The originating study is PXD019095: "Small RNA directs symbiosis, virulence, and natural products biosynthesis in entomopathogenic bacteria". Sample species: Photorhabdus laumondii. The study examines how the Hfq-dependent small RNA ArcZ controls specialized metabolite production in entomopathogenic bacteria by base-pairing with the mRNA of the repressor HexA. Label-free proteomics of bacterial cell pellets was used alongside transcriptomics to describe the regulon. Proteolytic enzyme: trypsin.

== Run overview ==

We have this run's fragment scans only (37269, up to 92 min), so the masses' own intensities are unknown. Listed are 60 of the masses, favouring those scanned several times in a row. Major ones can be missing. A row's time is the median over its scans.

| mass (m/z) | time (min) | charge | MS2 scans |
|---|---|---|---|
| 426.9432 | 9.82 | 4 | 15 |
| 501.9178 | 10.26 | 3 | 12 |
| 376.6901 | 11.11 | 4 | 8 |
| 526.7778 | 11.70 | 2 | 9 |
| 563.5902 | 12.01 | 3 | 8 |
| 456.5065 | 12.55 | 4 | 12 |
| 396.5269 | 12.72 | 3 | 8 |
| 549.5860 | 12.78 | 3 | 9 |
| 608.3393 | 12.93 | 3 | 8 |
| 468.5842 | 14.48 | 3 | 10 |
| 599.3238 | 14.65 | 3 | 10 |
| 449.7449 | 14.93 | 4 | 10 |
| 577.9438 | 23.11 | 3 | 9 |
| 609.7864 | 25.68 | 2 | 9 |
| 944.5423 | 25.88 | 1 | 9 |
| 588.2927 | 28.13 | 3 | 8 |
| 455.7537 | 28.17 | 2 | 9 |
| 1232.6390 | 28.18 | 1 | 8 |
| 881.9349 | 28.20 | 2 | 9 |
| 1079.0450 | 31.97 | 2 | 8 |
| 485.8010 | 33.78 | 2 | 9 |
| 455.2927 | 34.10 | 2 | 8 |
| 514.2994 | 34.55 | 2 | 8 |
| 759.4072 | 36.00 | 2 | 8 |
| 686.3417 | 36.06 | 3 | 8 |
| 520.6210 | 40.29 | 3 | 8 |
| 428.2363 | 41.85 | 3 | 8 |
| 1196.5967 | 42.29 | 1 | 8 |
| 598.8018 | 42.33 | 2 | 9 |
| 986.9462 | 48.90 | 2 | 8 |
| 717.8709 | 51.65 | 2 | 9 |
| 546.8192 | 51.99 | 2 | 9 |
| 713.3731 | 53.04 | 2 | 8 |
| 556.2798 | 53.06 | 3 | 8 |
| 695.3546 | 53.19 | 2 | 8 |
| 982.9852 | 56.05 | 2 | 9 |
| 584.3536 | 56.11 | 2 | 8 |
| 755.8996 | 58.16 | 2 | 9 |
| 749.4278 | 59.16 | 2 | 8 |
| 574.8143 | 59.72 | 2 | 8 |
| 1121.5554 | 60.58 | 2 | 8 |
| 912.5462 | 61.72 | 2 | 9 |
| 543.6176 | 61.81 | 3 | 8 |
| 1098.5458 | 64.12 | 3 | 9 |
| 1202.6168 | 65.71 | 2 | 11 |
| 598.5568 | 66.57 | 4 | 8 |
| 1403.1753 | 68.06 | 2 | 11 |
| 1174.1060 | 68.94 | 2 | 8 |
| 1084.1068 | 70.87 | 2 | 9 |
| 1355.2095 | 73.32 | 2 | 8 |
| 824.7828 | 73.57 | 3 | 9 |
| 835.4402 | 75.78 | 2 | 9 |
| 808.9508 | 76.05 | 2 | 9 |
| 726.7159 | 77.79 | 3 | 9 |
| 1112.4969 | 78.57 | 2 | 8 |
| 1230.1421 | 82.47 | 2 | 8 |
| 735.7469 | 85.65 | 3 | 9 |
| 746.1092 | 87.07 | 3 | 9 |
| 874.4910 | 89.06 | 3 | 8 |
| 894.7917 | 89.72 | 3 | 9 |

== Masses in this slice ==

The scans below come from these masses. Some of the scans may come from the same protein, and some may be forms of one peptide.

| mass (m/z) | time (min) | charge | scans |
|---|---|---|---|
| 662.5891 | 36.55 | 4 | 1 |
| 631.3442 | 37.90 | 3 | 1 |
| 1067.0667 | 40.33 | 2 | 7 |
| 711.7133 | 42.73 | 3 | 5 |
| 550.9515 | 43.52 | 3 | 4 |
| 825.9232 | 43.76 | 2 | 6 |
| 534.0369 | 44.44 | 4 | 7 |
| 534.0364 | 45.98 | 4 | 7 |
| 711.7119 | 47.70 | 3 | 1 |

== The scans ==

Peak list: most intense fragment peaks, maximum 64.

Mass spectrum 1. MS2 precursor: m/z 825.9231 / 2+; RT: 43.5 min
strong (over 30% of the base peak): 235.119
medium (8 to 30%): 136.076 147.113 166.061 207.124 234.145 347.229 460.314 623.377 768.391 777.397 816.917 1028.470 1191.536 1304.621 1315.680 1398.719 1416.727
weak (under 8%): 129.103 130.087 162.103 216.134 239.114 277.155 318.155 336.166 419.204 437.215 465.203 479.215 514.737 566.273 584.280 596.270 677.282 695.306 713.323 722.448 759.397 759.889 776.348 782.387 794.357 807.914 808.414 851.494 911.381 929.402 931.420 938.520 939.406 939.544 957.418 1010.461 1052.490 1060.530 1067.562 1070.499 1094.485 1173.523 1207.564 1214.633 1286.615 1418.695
Candidates:
- PHTTFESEVYILSK (confidence 0.99)
From: Elongation factor Tu 1 (tuf1, Q7N9B1) (or a close relative)
Fragment matches: 129.103 (y1-H2O); 130.087 (y1-NH3); 136.076 (immonium Y); 147.113 (y1); 207.124 (a2); 216.134 (y2-H2O); 234.145 (y2); 235.119 (b2); 239.114 (HT internal); 277.155 (YI internal); 318.155 (b3-H2O); 336.166 (b3); 347.229 (y3); 419.204 (b4-H2O); 437.215 (b4); 460.314 (y4); 465.203 (b8^2+); 479.215 (TTFE internal); 514.737 (b9^2+); 566.273 (b5-H2O); 584.280 (b5); 596.270 (b10^2+); 623.377 (y5); 713.323 (b6); 722.448 (y6); 768.391 (y13-H2O^2+); 777.397 (y13^2+); 816.917 (precursor-H2O^2+); 851.494 (y7); 929.402 (b8); 938.520 (y8); 1010.461 (b9-H2O); 1028.470 (b9); 1067.562 (y9); 1173.523 (b10-H2O); 1191.536 (b10); 1214.633 (y10); 1286.615 (b11-H2O); 1304.621 (b11); 1315.680 (y11); 1398.719 (y12-H2O); 1416.727 (y12)

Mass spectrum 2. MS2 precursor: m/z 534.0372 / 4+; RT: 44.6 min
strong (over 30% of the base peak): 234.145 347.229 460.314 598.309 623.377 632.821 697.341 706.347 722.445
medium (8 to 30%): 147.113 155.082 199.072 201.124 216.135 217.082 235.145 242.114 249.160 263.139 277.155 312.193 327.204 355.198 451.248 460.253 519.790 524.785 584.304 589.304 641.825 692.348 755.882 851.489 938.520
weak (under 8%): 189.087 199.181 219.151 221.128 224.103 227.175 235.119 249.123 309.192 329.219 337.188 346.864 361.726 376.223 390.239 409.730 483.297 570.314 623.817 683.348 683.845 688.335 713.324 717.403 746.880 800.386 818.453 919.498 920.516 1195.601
Against scan 1, the neutral mass is about 482.29 Da heavier. Recurring here: that scan's y1, y2, y3, y4, y5, y6, y7 and y8. Moved by the same mass, divided by the ion's charge: scan 1's b2 to 717.403 (b7 here), b3 to 818.453 (b8 here), b4 to 919.498 (b9 here), b6 to 1195.601 (b11 here), b8^2+ to 706.347 (b13^2+ here).
Candidates:
- PGSIKPHTTFESEVYILSK (confidence 0.99)
From: Elongation factor Tu 1 (tuf1, Q7N9B1) (or a close relative)
Fragment matches: 147.113 (y1); 155.082 (b2); 189.087 (ES-CO internal); 199.072 (ES-H2O internal); 199.181 (IL-CO internal); 201.124 (SI internal); 216.135 (y2-H2O); 217.082 (ES internal); 221.128 (TF-CO internal); 224.103 (b3-H2O); 227.175 (IL internal); 234.145 (y2); 235.119 (PH internal); 235.145 (VY-CO internal); 242.114 (b3); 249.123 (TF internal); 249.160 (YI-CO internal); 263.139 (VY internal); 277.155 (YI internal); 312.193 (y5^2+); 327.204 (a4); 329.219 (y3-H2O); 337.188 (b4-H2O); 347.229 (y3); 355.198 (b4); 361.726 (y6^2+); 376.223 (VYI internal); 390.239 (YIL internal); 409.730 (b8^2+); 451.248 (b9-H2O^2+); 460.253 (b9^2+); 460.314 (y4); 483.297 (b5); 524.785 (b10-H2O^2+); 589.304 (b11-H2O^2+); 598.309 (b11^2+); 623.377 (y5); 632.821 (b12-H2O^2+); 641.825 (b12^2+); 697.341 (b13-H2O^2+); 706.347 (b13^2+); 713.324 (PHTTFE internal); 717.403 (b7); 722.445 (y6); 746.880 (b14-H2O^2+); 755.882 (b14^2+); 818.453 (b8); 851.489 (y7); 919.498 (b9); 920.516 (y8-H2O); 938.520 (y8); 1195.601 (b11)

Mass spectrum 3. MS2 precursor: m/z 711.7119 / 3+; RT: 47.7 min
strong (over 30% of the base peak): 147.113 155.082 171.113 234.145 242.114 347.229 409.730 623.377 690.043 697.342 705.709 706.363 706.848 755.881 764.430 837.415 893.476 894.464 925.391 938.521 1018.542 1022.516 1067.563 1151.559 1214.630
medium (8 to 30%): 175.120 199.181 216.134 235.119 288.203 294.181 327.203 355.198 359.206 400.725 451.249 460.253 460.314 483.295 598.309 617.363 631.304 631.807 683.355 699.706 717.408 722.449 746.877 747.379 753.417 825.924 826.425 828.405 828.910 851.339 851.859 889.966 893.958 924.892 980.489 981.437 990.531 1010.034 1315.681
The same neutral mass as scan 2, in a different charge state, but 3 min later. Shared peaks include that scan's b14^2+, y1, y2, y3, y4, y5, y6 and y8.
Candidates:
- PGSIKPHTTFESEVYILSK (confidence 0.99)
From: Elongation factor Tu 1 (tuf1, Q7N9B1) (or a close relative)
Fragment matches: 147.113 (y1); 155.082 (b2); 216.134 (y2-H2O); 234.145 (y2); 235.119 (PH internal); 242.114 (b3); 327.203 (a4); 347.229 (y3); 355.198 (b4); 359.206 (b7^2+); 400.725 (b8-H2O^2+); 409.730 (b8^2+); 451.249 (b9-H2O^2+); 460.253 (b9^2+); 460.314 (y4); 483.295 (b5); 598.309 (b11^2+); 623.377 (y5); 697.342 (b13-H2O^2+); 705.709 (precursor-H2O^3+); 717.408 (b7); 722.449 (y6); 746.877 (b14-H2O^2+); 747.379 (b14-H2O^2+ 13C); 755.881 (b14^2+); 825.924 (y14^2+); 826.425 (y14^2+ 13C); 828.405 (b15-H2O^2+); 828.910 (b15-H2O^2+ 13C); 837.415 (b15^2+); 889.966 (y15^2+); 893.958 (b16^2+); 894.464 (b16^2+ 13C); 938.521 (y8); 1010.034 (y18-NH3^2+); 1018.542 (y18^2+); 1067.563 (y9); 1214.630 (y10); 1315.681 (y11)

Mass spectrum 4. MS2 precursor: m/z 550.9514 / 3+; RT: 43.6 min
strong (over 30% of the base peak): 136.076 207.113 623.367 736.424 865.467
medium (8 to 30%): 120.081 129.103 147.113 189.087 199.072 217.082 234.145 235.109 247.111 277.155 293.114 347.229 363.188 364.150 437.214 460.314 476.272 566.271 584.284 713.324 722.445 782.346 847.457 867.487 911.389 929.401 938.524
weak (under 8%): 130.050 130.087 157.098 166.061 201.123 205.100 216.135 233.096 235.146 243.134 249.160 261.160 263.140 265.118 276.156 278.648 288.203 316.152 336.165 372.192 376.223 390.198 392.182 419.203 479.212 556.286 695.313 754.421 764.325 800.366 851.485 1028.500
The same neutral mass as scan 1, in a different charge state and at about the same time. The peaks in common include that scan's b8, y1, y2, y3, y4, y6, y7 and y8.
Candidates:
- PHTTFESEVYILSK (confidence 0.99)
From: Elongation factor Tu 1 (tuf1, Q7N9B1) (or a close relative)
Fragment matches: 120.081 (immonium F); 129.103 (y1-H2O); 130.087 (y1-NH3); 136.076 (immonium Y); 147.113 (y1); 189.087 (ES-CO internal); 199.072 (ES-H2O internal); 201.123 (LS internal); 216.135 (y2-H2O); 217.082 (ES internal); 234.145 (y2); 235.146 (VY-CO internal); 249.160 (YI-CO internal); 263.140 (VY internal); 277.155 (YI internal); 316.152 (SEV internal); 336.165 (b3); 347.229 (y3); 364.150 (FES internal); 376.223 (VYI internal); 392.182 (EVY internal); 419.203 (b4-H2O); 437.214 (b4); 460.314 (y4); 479.212 (TTFE internal); 556.286 (a5); 566.271 (b5-H2O); 584.284 (b5); 695.313 (b6-H2O); 713.324 (b6); 722.445 (y6); 782.346 (b7-H2O); 800.366 (b7); 851.485 (y7); 911.389 (b8-H2O); 929.401 (b8); 938.524 (y8)

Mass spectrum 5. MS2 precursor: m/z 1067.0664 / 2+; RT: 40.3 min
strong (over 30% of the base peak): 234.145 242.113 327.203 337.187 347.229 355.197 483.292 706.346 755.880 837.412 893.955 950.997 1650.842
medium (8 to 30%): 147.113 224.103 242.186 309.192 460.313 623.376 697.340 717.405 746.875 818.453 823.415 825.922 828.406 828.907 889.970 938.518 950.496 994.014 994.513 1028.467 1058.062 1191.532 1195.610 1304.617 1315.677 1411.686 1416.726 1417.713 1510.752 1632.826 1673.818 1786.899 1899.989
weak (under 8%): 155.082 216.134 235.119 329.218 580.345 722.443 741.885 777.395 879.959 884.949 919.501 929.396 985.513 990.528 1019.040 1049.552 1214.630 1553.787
The same neutral mass as scan 2, in a different charge state, but 4 min earlier. Shared peaks include that scan's b14^2+, y1, y2, y3, y4, y5, y6 and y8.
Candidates:
- PGSIKPHTTFESEVYILSK (confidence 0.99)
From: Elongation factor Tu 1 (tuf1, Q7N9B1) (or a close relative)
Fragment matches: 147.113 (y1); 155.082 (b2); 216.134 (y2-H2O); 224.103 (b3-H2O); 234.145 (y2); 235.119 (PH internal); 242.113 (b3); 242.186 (IK internal); 327.203 (a4); 329.218 (y3-H2O); 337.187 (b4-H2O); 347.229 (y3); 355.197 (b4); 460.313 (y4); 483.292 (b5); 580.345 (b6); 623.376 (y5); 697.340 (b13-H2O^2+); 706.346 (b13^2+); 717.405 (b7); 722.443 (y6); 746.875 (b14-H2O^2+); 755.880 (b14^2+); 777.395 (y13^2+); 818.453 (b8); 825.922 (y14^2+); 828.406 (b15-H2O^2+); 828.907 (b15-H2O^2+ 13C); 837.412 (b15^2+); 884.949 (b16-H2O^2+); 889.970 (y15^2+); 893.955 (b16^2+); 919.501 (b9); 938.518 (y8); 950.496 (b17^2+); 950.997 (b17^2+ 13C); 994.014 (b18^2+); 994.513 (b18^2+ 13C); 1058.062 (precursor-H2O^2+); 1195.610 (b11); 1214.630 (y10); 1315.677 (y11); 1411.686 (b13); 1416.726 (y12); 1417.713 (y12 13C); 1510.752 (b14); 1553.787 (y13); 1632.826 (y14-H2O); 1650.842 (y14); 1673.818 (b15); 1786.899 (b16); 1899.989 (b17)

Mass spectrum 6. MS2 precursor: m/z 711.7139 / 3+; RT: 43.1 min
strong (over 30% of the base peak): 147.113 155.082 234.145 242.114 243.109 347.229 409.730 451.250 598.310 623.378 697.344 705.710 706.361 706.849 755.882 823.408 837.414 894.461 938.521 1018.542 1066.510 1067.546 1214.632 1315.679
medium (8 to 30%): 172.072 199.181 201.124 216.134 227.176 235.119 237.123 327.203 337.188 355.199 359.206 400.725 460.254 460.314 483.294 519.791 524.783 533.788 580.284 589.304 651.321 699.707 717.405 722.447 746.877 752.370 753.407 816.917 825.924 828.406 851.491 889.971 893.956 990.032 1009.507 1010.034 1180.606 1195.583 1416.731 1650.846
The same neutral mass as scan 2, in a different charge state, but 2 min earlier. Shared peaks include scan 2's y1, y2, y3, y4, y5, y6, y7 and y8.
Candidates:
- PGSIKPHTTFESEVYILSK (confidence 0.99)
From: Elongation factor Tu 1 (tuf1, Q7N9B1) (or a close relative)
Fragment matches: 147.113 (y1); 155.082 (b2); 199.181 (IL-CO internal); 201.124 (SI internal); 216.134 (y2-H2O); 227.176 (IL internal); 234.145 (y2); 235.119 (PH internal); 242.114 (b3); 327.203 (a4); 337.188 (b4-H2O); 347.229 (y3); 355.199 (b4); 359.206 (b7^2+); 400.725 (b8-H2O^2+); 409.730 (b8^2+); 451.250 (b9-H2O^2+); 460.254 (b9^2+); 460.314 (y4); 483.294 (b5); 524.783 (b10-H2O^2+); 533.788 (b10^2+); 589.304 (b11-H2O^2+); 598.310 (b11^2+); 623.378 (y5); 697.344 (b13-H2O^2+); 705.710 (precursor-H2O^3+); 717.405 (b7); 722.447 (y6); 746.877 (b14-H2O^2+); 755.882 (b14^2+); 816.917 (y14-H2O^2+); 825.924 (y14^2+); 828.406 (b15-H2O^2+); 837.414 (b15^2+); 851.491 (y7); 889.971 (y15^2+); 893.956 (b16^2+); 894.461 (b16^2+ 13C); 938.521 (y8); 990.032 (y17^2+); 1010.034 (y18-NH3^2+); 1018.542 (y18^2+); 1214.632 (y10); 1315.679 (y11); 1416.731 (y12); 1650.846 (y14)

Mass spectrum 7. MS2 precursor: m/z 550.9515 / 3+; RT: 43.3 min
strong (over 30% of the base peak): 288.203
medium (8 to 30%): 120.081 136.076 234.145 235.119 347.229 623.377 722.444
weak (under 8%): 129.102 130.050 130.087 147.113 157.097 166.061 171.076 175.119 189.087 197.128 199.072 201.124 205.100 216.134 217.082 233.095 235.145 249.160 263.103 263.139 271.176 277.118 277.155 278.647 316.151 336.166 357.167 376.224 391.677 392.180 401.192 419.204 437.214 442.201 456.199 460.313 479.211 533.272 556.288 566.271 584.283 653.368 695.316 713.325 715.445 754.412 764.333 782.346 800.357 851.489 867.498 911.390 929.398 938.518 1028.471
Same precursor as scan 4 and at about the same time. Recurring here: that scan's b8, y1, y2, y3, y4, y6, y7 and y8.
Candidates:
- PHTTFESEVYILSK (confidence 0.99)
From: Elongation factor Tu 1 (tuf1, Q7N9B1) (or a close relative)
Fragment matches: 120.081 (immonium F); 129.102 (y1-H2O); 130.087 (y1-NH3); 136.076 (immonium Y); 147.113 (y1); 189.087 (ES-CO internal); 199.072 (ES-H2O internal); 201.124 (LS internal); 216.134 (y2-H2O); 217.082 (ES internal); 234.145 (y2); 235.119 (b2); 235.145 (VY-CO internal); 249.160 (YI-CO internal); 263.139 (VY internal); 277.118 (FE internal); 277.155 (YI internal); 316.151 (SEV internal); 336.166 (b3); 347.229 (y3); 357.167 (b6^2+); 376.224 (VYI internal); 391.677 (b7-H2O^2+); 392.180 (EVY internal); 419.204 (b4-H2O); 437.214 (b4); 456.199 (b8-H2O^2+); 460.313 (y4); 479.211 (TTFE internal); 556.288 (a5); 566.271 (b5-H2O); 584.283 (b5); 623.377 (y5); 695.316 (b6-H2O); 713.325 (b6); 722.444 (y6); 782.346 (b7-H2O); 800.357 (b7); 851.489 (y7); 911.390 (b8-H2O); 929.398 (b8); 938.518 (y8); 1028.471 (b9)

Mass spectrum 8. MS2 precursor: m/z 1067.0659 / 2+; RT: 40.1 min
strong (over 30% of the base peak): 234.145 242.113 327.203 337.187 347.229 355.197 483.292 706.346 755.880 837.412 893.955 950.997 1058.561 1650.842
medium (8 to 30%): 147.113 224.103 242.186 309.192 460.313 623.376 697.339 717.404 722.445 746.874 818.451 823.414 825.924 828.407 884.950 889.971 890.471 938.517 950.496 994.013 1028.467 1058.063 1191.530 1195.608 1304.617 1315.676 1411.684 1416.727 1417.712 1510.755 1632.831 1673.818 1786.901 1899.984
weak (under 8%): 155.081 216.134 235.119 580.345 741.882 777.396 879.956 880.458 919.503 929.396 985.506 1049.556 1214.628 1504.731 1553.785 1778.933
Same precursor as scan 5 and at about the same time. The peaks in common include that scan's y10, y11, y12, y13, y13^2+, y14, y14^2+ and y15^2+.
Candidates:
- PGSIKPHTTFESEVYILSK (confidence 0.99)
From: Elongation factor Tu 1 (tuf1, Q7N9B1) (or a close relative)
Fragment matches: 147.113 (y1); 155.081 (b2); 216.134 (y2-H2O); 224.103 (b3-H2O); 234.145 (y2); 235.119 (PH internal); 242.113 (b3); 242.186 (IK internal); 327.203 (a4); 337.187 (b4-H2O); 347.229 (y3); 355.197 (b4); 460.313 (y4); 483.292 (b5); 580.345 (b6); 623.376 (y5); 697.339 (b13-H2O^2+); 706.346 (b13^2+); 717.404 (b7); 722.445 (y6); 746.874 (b14-H2O^2+); 755.880 (b14^2+); 777.396 (y13^2+); 818.451 (b8); 825.924 (y14^2+); 828.407 (b15-H2O^2+); 837.412 (b15^2+); 884.950 (b16-H2O^2+); 889.971 (y15^2+); 890.471 (y15^2+ 13C); 893.955 (b16^2+); 919.503 (b9); 938.517 (y8); 950.496 (b17^2+); 950.997 (b17^2+ 13C); 985.506 (b18-NH3^2+); 994.013 (b18^2+); 1058.063 (precursor-H2O^2+); 1058.561 (precursor-NH3^2+); 1195.608 (b11); 1214.628 (y10); 1315.676 (y11); 1411.684 (b13); 1416.727 (y12); 1510.755 (b14); 1553.785 (y13); 1632.831 (y14-H2O); 1650.842 (y14); 1673.818 (b15); 1778.933 (y15); 1786.901 (b16); 1899.984 (b17)

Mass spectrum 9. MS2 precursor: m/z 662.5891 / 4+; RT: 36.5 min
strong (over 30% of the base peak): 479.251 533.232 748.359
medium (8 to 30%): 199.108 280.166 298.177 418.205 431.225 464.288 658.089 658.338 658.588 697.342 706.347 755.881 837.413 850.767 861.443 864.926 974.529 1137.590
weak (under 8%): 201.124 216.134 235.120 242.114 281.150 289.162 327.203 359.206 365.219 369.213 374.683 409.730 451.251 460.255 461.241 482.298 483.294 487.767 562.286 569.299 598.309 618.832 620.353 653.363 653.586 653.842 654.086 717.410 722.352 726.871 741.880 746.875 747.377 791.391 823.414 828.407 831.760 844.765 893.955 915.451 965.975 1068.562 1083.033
Relative to scan 6, the neutral mass is about 514.21 Da heavier. Shared peaks include scan 6's b7, b7^2+, b8^2+, b9^2+, b11^2+, b14^2+, b15^2+ and b16^2+. Moved by the same mass, divided by the ion's charge: scan 6's y2 to 748.359 (y7 here), y3 to 861.443 (y8 here), y4 to 974.529 (y9 here), y5 to 1137.590 (y10 here), y14^2+ to 1083.033 (y19^2+ here).
Candidates:
- PGSIKPHTTFESEVYILSKDEGGR (confidence 0.99)
From: Elongation factor Tu 1 (tuf1, Q7N9B1) (or a close relative)
Fragment matches: 201.124 (SI internal); 216.134 (SK internal); 235.120 (PH internal); 242.114 (b3); 289.162 (y3); 359.206 (b7^2+); 374.683 (y7^2+); 409.730 (b8^2+); 418.205 (y4); 431.225 (y8^2+); 451.251 (b9-H2O^2+); 460.255 (b9^2+); 479.251 (y9-NH3^2+); 483.294 (b5); 487.767 (y9^2+); 533.232 (y5); 569.299 (y10^2+); 598.309 (b11^2+); 618.832 (y11^2+); 658.089 (precursor-H2O^4+); 658.338 (precursor-NH3^4+); 658.588 (precursor-NH3^4+ 13C); 697.342 (b13-H2O^2+); 706.347 (b13^2+); 717.410 (b7); 722.352 (y19^3+); 726.871 (y13^2+); 746.875 (b14-H2O^2+); 747.377 (b14-H2O^2+ 13C); 748.359 (y7); 755.881 (b14^2+); 791.391 (y14^2+); 828.407 (b15-H2O^2+); 831.760 (y22^3+); 837.413 (b15^2+); 850.767 (y23^3+); 861.443 (y8); 864.926 (y15^2+); 893.955 (b16^2+); 915.451 (y16^2+); 965.975 (y17^2+); 974.529 (y9); 1083.033 (y19^2+); 1137.590 (y10)

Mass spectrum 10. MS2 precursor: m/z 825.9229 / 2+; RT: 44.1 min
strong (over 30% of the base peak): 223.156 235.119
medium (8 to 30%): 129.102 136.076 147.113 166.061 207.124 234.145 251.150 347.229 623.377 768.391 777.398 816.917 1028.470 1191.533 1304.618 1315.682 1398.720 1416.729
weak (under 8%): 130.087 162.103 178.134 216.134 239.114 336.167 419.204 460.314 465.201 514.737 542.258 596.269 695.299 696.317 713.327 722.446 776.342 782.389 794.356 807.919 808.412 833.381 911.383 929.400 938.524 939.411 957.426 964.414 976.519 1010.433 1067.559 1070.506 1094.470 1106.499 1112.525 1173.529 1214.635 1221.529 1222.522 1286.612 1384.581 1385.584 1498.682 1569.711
Same precursor as scan 1. Shared peaks include that scan's y5, y6, y8, y9, y10, y11, y12 and y13^2+.
Candidates:
- PHTTFESEVYILSK (confidence 0.99)
From: Elongation factor Tu 1 (tuf1, Q7N9B1) (or a close relative)
Fragment matches: 129.102 (y1-H2O); 130.087 (y1-NH3); 136.076 (immonium Y); 147.113 (y1); 207.124 (a2); 216.134 (y2-H2O); 234.145 (y2); 235.119 (b2); 239.114 (HT internal); 336.167 (b3); 347.229 (y3); 419.204 (b4-H2O); 460.314 (y4); 465.201 (b8^2+); 514.737 (b9^2+); 596.269 (b10^2+); 623.377 (y5); 713.327 (b6); 722.446 (y6); 768.391 (y13-H2O^2+); 777.398 (y13^2+); 816.917 (precursor-H2O^2+); 911.383 (b8-H2O); 929.400 (b8); 938.524 (y8); 1028.470 (b9); 1067.559 (y9); 1173.529 (b10-H2O); 1191.533 (b10); 1214.635 (y10); 1286.612 (b11-H2O); 1304.618 (b11); 1315.682 (y11); 1398.720 (y12-H2O); 1416.729 (y12)

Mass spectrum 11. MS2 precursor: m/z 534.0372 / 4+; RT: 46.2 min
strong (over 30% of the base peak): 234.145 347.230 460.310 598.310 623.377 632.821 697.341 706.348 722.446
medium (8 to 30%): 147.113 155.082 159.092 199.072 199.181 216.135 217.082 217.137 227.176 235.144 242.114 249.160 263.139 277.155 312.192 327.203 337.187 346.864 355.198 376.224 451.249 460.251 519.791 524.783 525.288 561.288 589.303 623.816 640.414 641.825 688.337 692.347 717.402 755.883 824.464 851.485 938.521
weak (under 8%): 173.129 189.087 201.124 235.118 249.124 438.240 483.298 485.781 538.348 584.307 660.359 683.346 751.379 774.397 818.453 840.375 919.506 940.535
Same precursor as scan 2, but 2 min later. Shared peaks include that scan's y2, y3, y4, y5, y5^2+, y6, y7 and y8.
Candidates:
- PGSIKPHTTFESEVYILSK (confidence 0.99)
From: Elongation factor Tu 1 (tuf1, Q7N9B1) (or a close relative)
Fragment matches: 147.113 (y1); 155.082 (b2); 173.129 (SI-CO internal); 189.087 (ES-CO internal); 199.072 (ES-H2O internal); 199.181 (IL-CO internal); 201.124 (SI internal); 216.135 (y2-H2O); 217.082 (ES internal); 227.176 (IL internal); 234.145 (y2); 235.118 (PH internal); 235.144 (VY-CO internal); 242.114 (b3); 249.124 (TF internal); 249.160 (YI-CO internal); 263.139 (VY internal); 277.155 (YI internal); 312.192 (y5^2+); 327.203 (a4); 337.187 (b4-H2O); 347.230 (y3); 355.198 (b4); 376.224 (VYI internal); 451.249 (b9-H2O^2+); 460.251 (b9^2+); 460.310 (y4); 483.298 (b5); 524.783 (b10-H2O^2+); 525.288 (b10-H2O^2+ 13C); 589.303 (b11-H2O^2+); 598.310 (b11^2+); 623.377 (y5); 632.821 (b12-H2O^2+); 641.825 (b12^2+); 660.359 (y17^3+); 697.341 (b13-H2O^2+); 706.348 (b13^2+); 717.402 (b7); 722.446 (y6); 755.883 (b14^2+); 818.453 (b8); 851.485 (y7); 919.506 (b9); 938.521 (y8)

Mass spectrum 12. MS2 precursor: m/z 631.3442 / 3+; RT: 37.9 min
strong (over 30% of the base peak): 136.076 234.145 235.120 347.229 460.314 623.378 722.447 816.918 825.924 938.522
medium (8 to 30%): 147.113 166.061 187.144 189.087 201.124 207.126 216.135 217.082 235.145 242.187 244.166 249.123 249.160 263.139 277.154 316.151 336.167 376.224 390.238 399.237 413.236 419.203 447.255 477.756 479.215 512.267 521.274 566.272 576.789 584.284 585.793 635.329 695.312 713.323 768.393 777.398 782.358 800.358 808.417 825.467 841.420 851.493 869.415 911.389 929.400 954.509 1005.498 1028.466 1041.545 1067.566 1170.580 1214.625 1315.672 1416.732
Relative to scan 3, the neutral mass is about 241.10 Da lighter. Recurring here: scan 3's y4, y5, y6, y8, y9, y10, y11 and y14^2+. Shifted by that mass, divided by the ion's charge: that scan's b5 to 242.187 (b2 here), b11^2+ to 477.756 (b8^2+ here), b14^2+ to 635.329 (b11^2+ here).
Candidates:
- IKPHTTFESEVYILSK (confidence 0.99)
From: Elongation factor Tu 1 (tuf1, Q7N9B1) (or a close relative)
Fragment matches: 136.076 (immonium Y); 147.113 (y1); 189.087 (ES-CO internal); 201.124 (LS internal); 207.126 (PH-CO internal); 216.135 (y2-H2O); 217.082 (ES internal); 234.145 (y2); 235.120 (PH internal); 235.145 (VY-CO internal); 242.187 (b2); 249.123 (TF internal); 249.160 (YI-CO internal); 263.139 (VY internal); 277.154 (YI internal); 316.151 (SEV internal); 336.167 (PHT internal); 347.229 (y3); 376.224 (VYI internal); 390.238 (YIL internal); 413.236 (b7^2+); 460.314 (y4); 477.756 (b8^2+); 479.215 (TTFE internal); 512.267 (b9-H2O^2+); 521.274 (b9^2+); 576.789 (b10-H2O^2+); 584.284 (PHTTF internal); 585.793 (b10^2+); 623.378 (y5); 635.329 (b11^2+); 713.323 (PHTTFE internal); 722.447 (y6); 768.393 (y13-H2O^2+); 777.398 (y13^2+); 816.918 (y14-H2O^2+); 825.467 (b7); 825.924 (y14^2+); 851.493 (y7); 938.522 (y8); 954.509 (b8); 1041.545 (b9); 1067.566 (y9); 1170.580 (b10); 1214.625 (y10); 1315.672 (y11); 1416.732 (y12)

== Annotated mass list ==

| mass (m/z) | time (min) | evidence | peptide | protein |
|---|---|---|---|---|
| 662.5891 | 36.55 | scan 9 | PGSIKPHTTFESEVYILSKDEGGR | tuf1 (or a close relative) |
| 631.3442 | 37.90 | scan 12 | IKPHTTFESEVYILSK | tuf1 (or a close relative) |
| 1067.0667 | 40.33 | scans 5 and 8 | PGSIKPHTTFESEVYILSK | tuf1 (or a close relative) |
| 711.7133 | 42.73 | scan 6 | PGSIKPHTTFESEVYILSK | tuf1 (or a close relative) |
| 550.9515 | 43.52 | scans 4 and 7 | PHTTFESEVYILSK | tuf1 (or a close relative) |
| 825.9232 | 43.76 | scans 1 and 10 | PHTTFESEVYILSK | tuf1 (or a close relative) |
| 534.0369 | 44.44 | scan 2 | PGSIKPHTTFESEVYILSK | tuf1 (or a close relative) |
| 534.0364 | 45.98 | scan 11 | PGSIKPHTTFESEVYILSK | tuf1 (or a close relative) |
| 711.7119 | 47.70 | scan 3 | PGSIKPHTTFESEVYILSK | tuf1 (or a close relative) |

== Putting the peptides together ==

- Scans 1, 2, 3, 4, 5, 6, 7, 8, 9, 10, 11 and 12: 4 peptides of Elongation factor Tu 1 (tuf1, Q7N9B1). These scans cover residues 296-319 of its 394 residues. Each could also come from a close relative.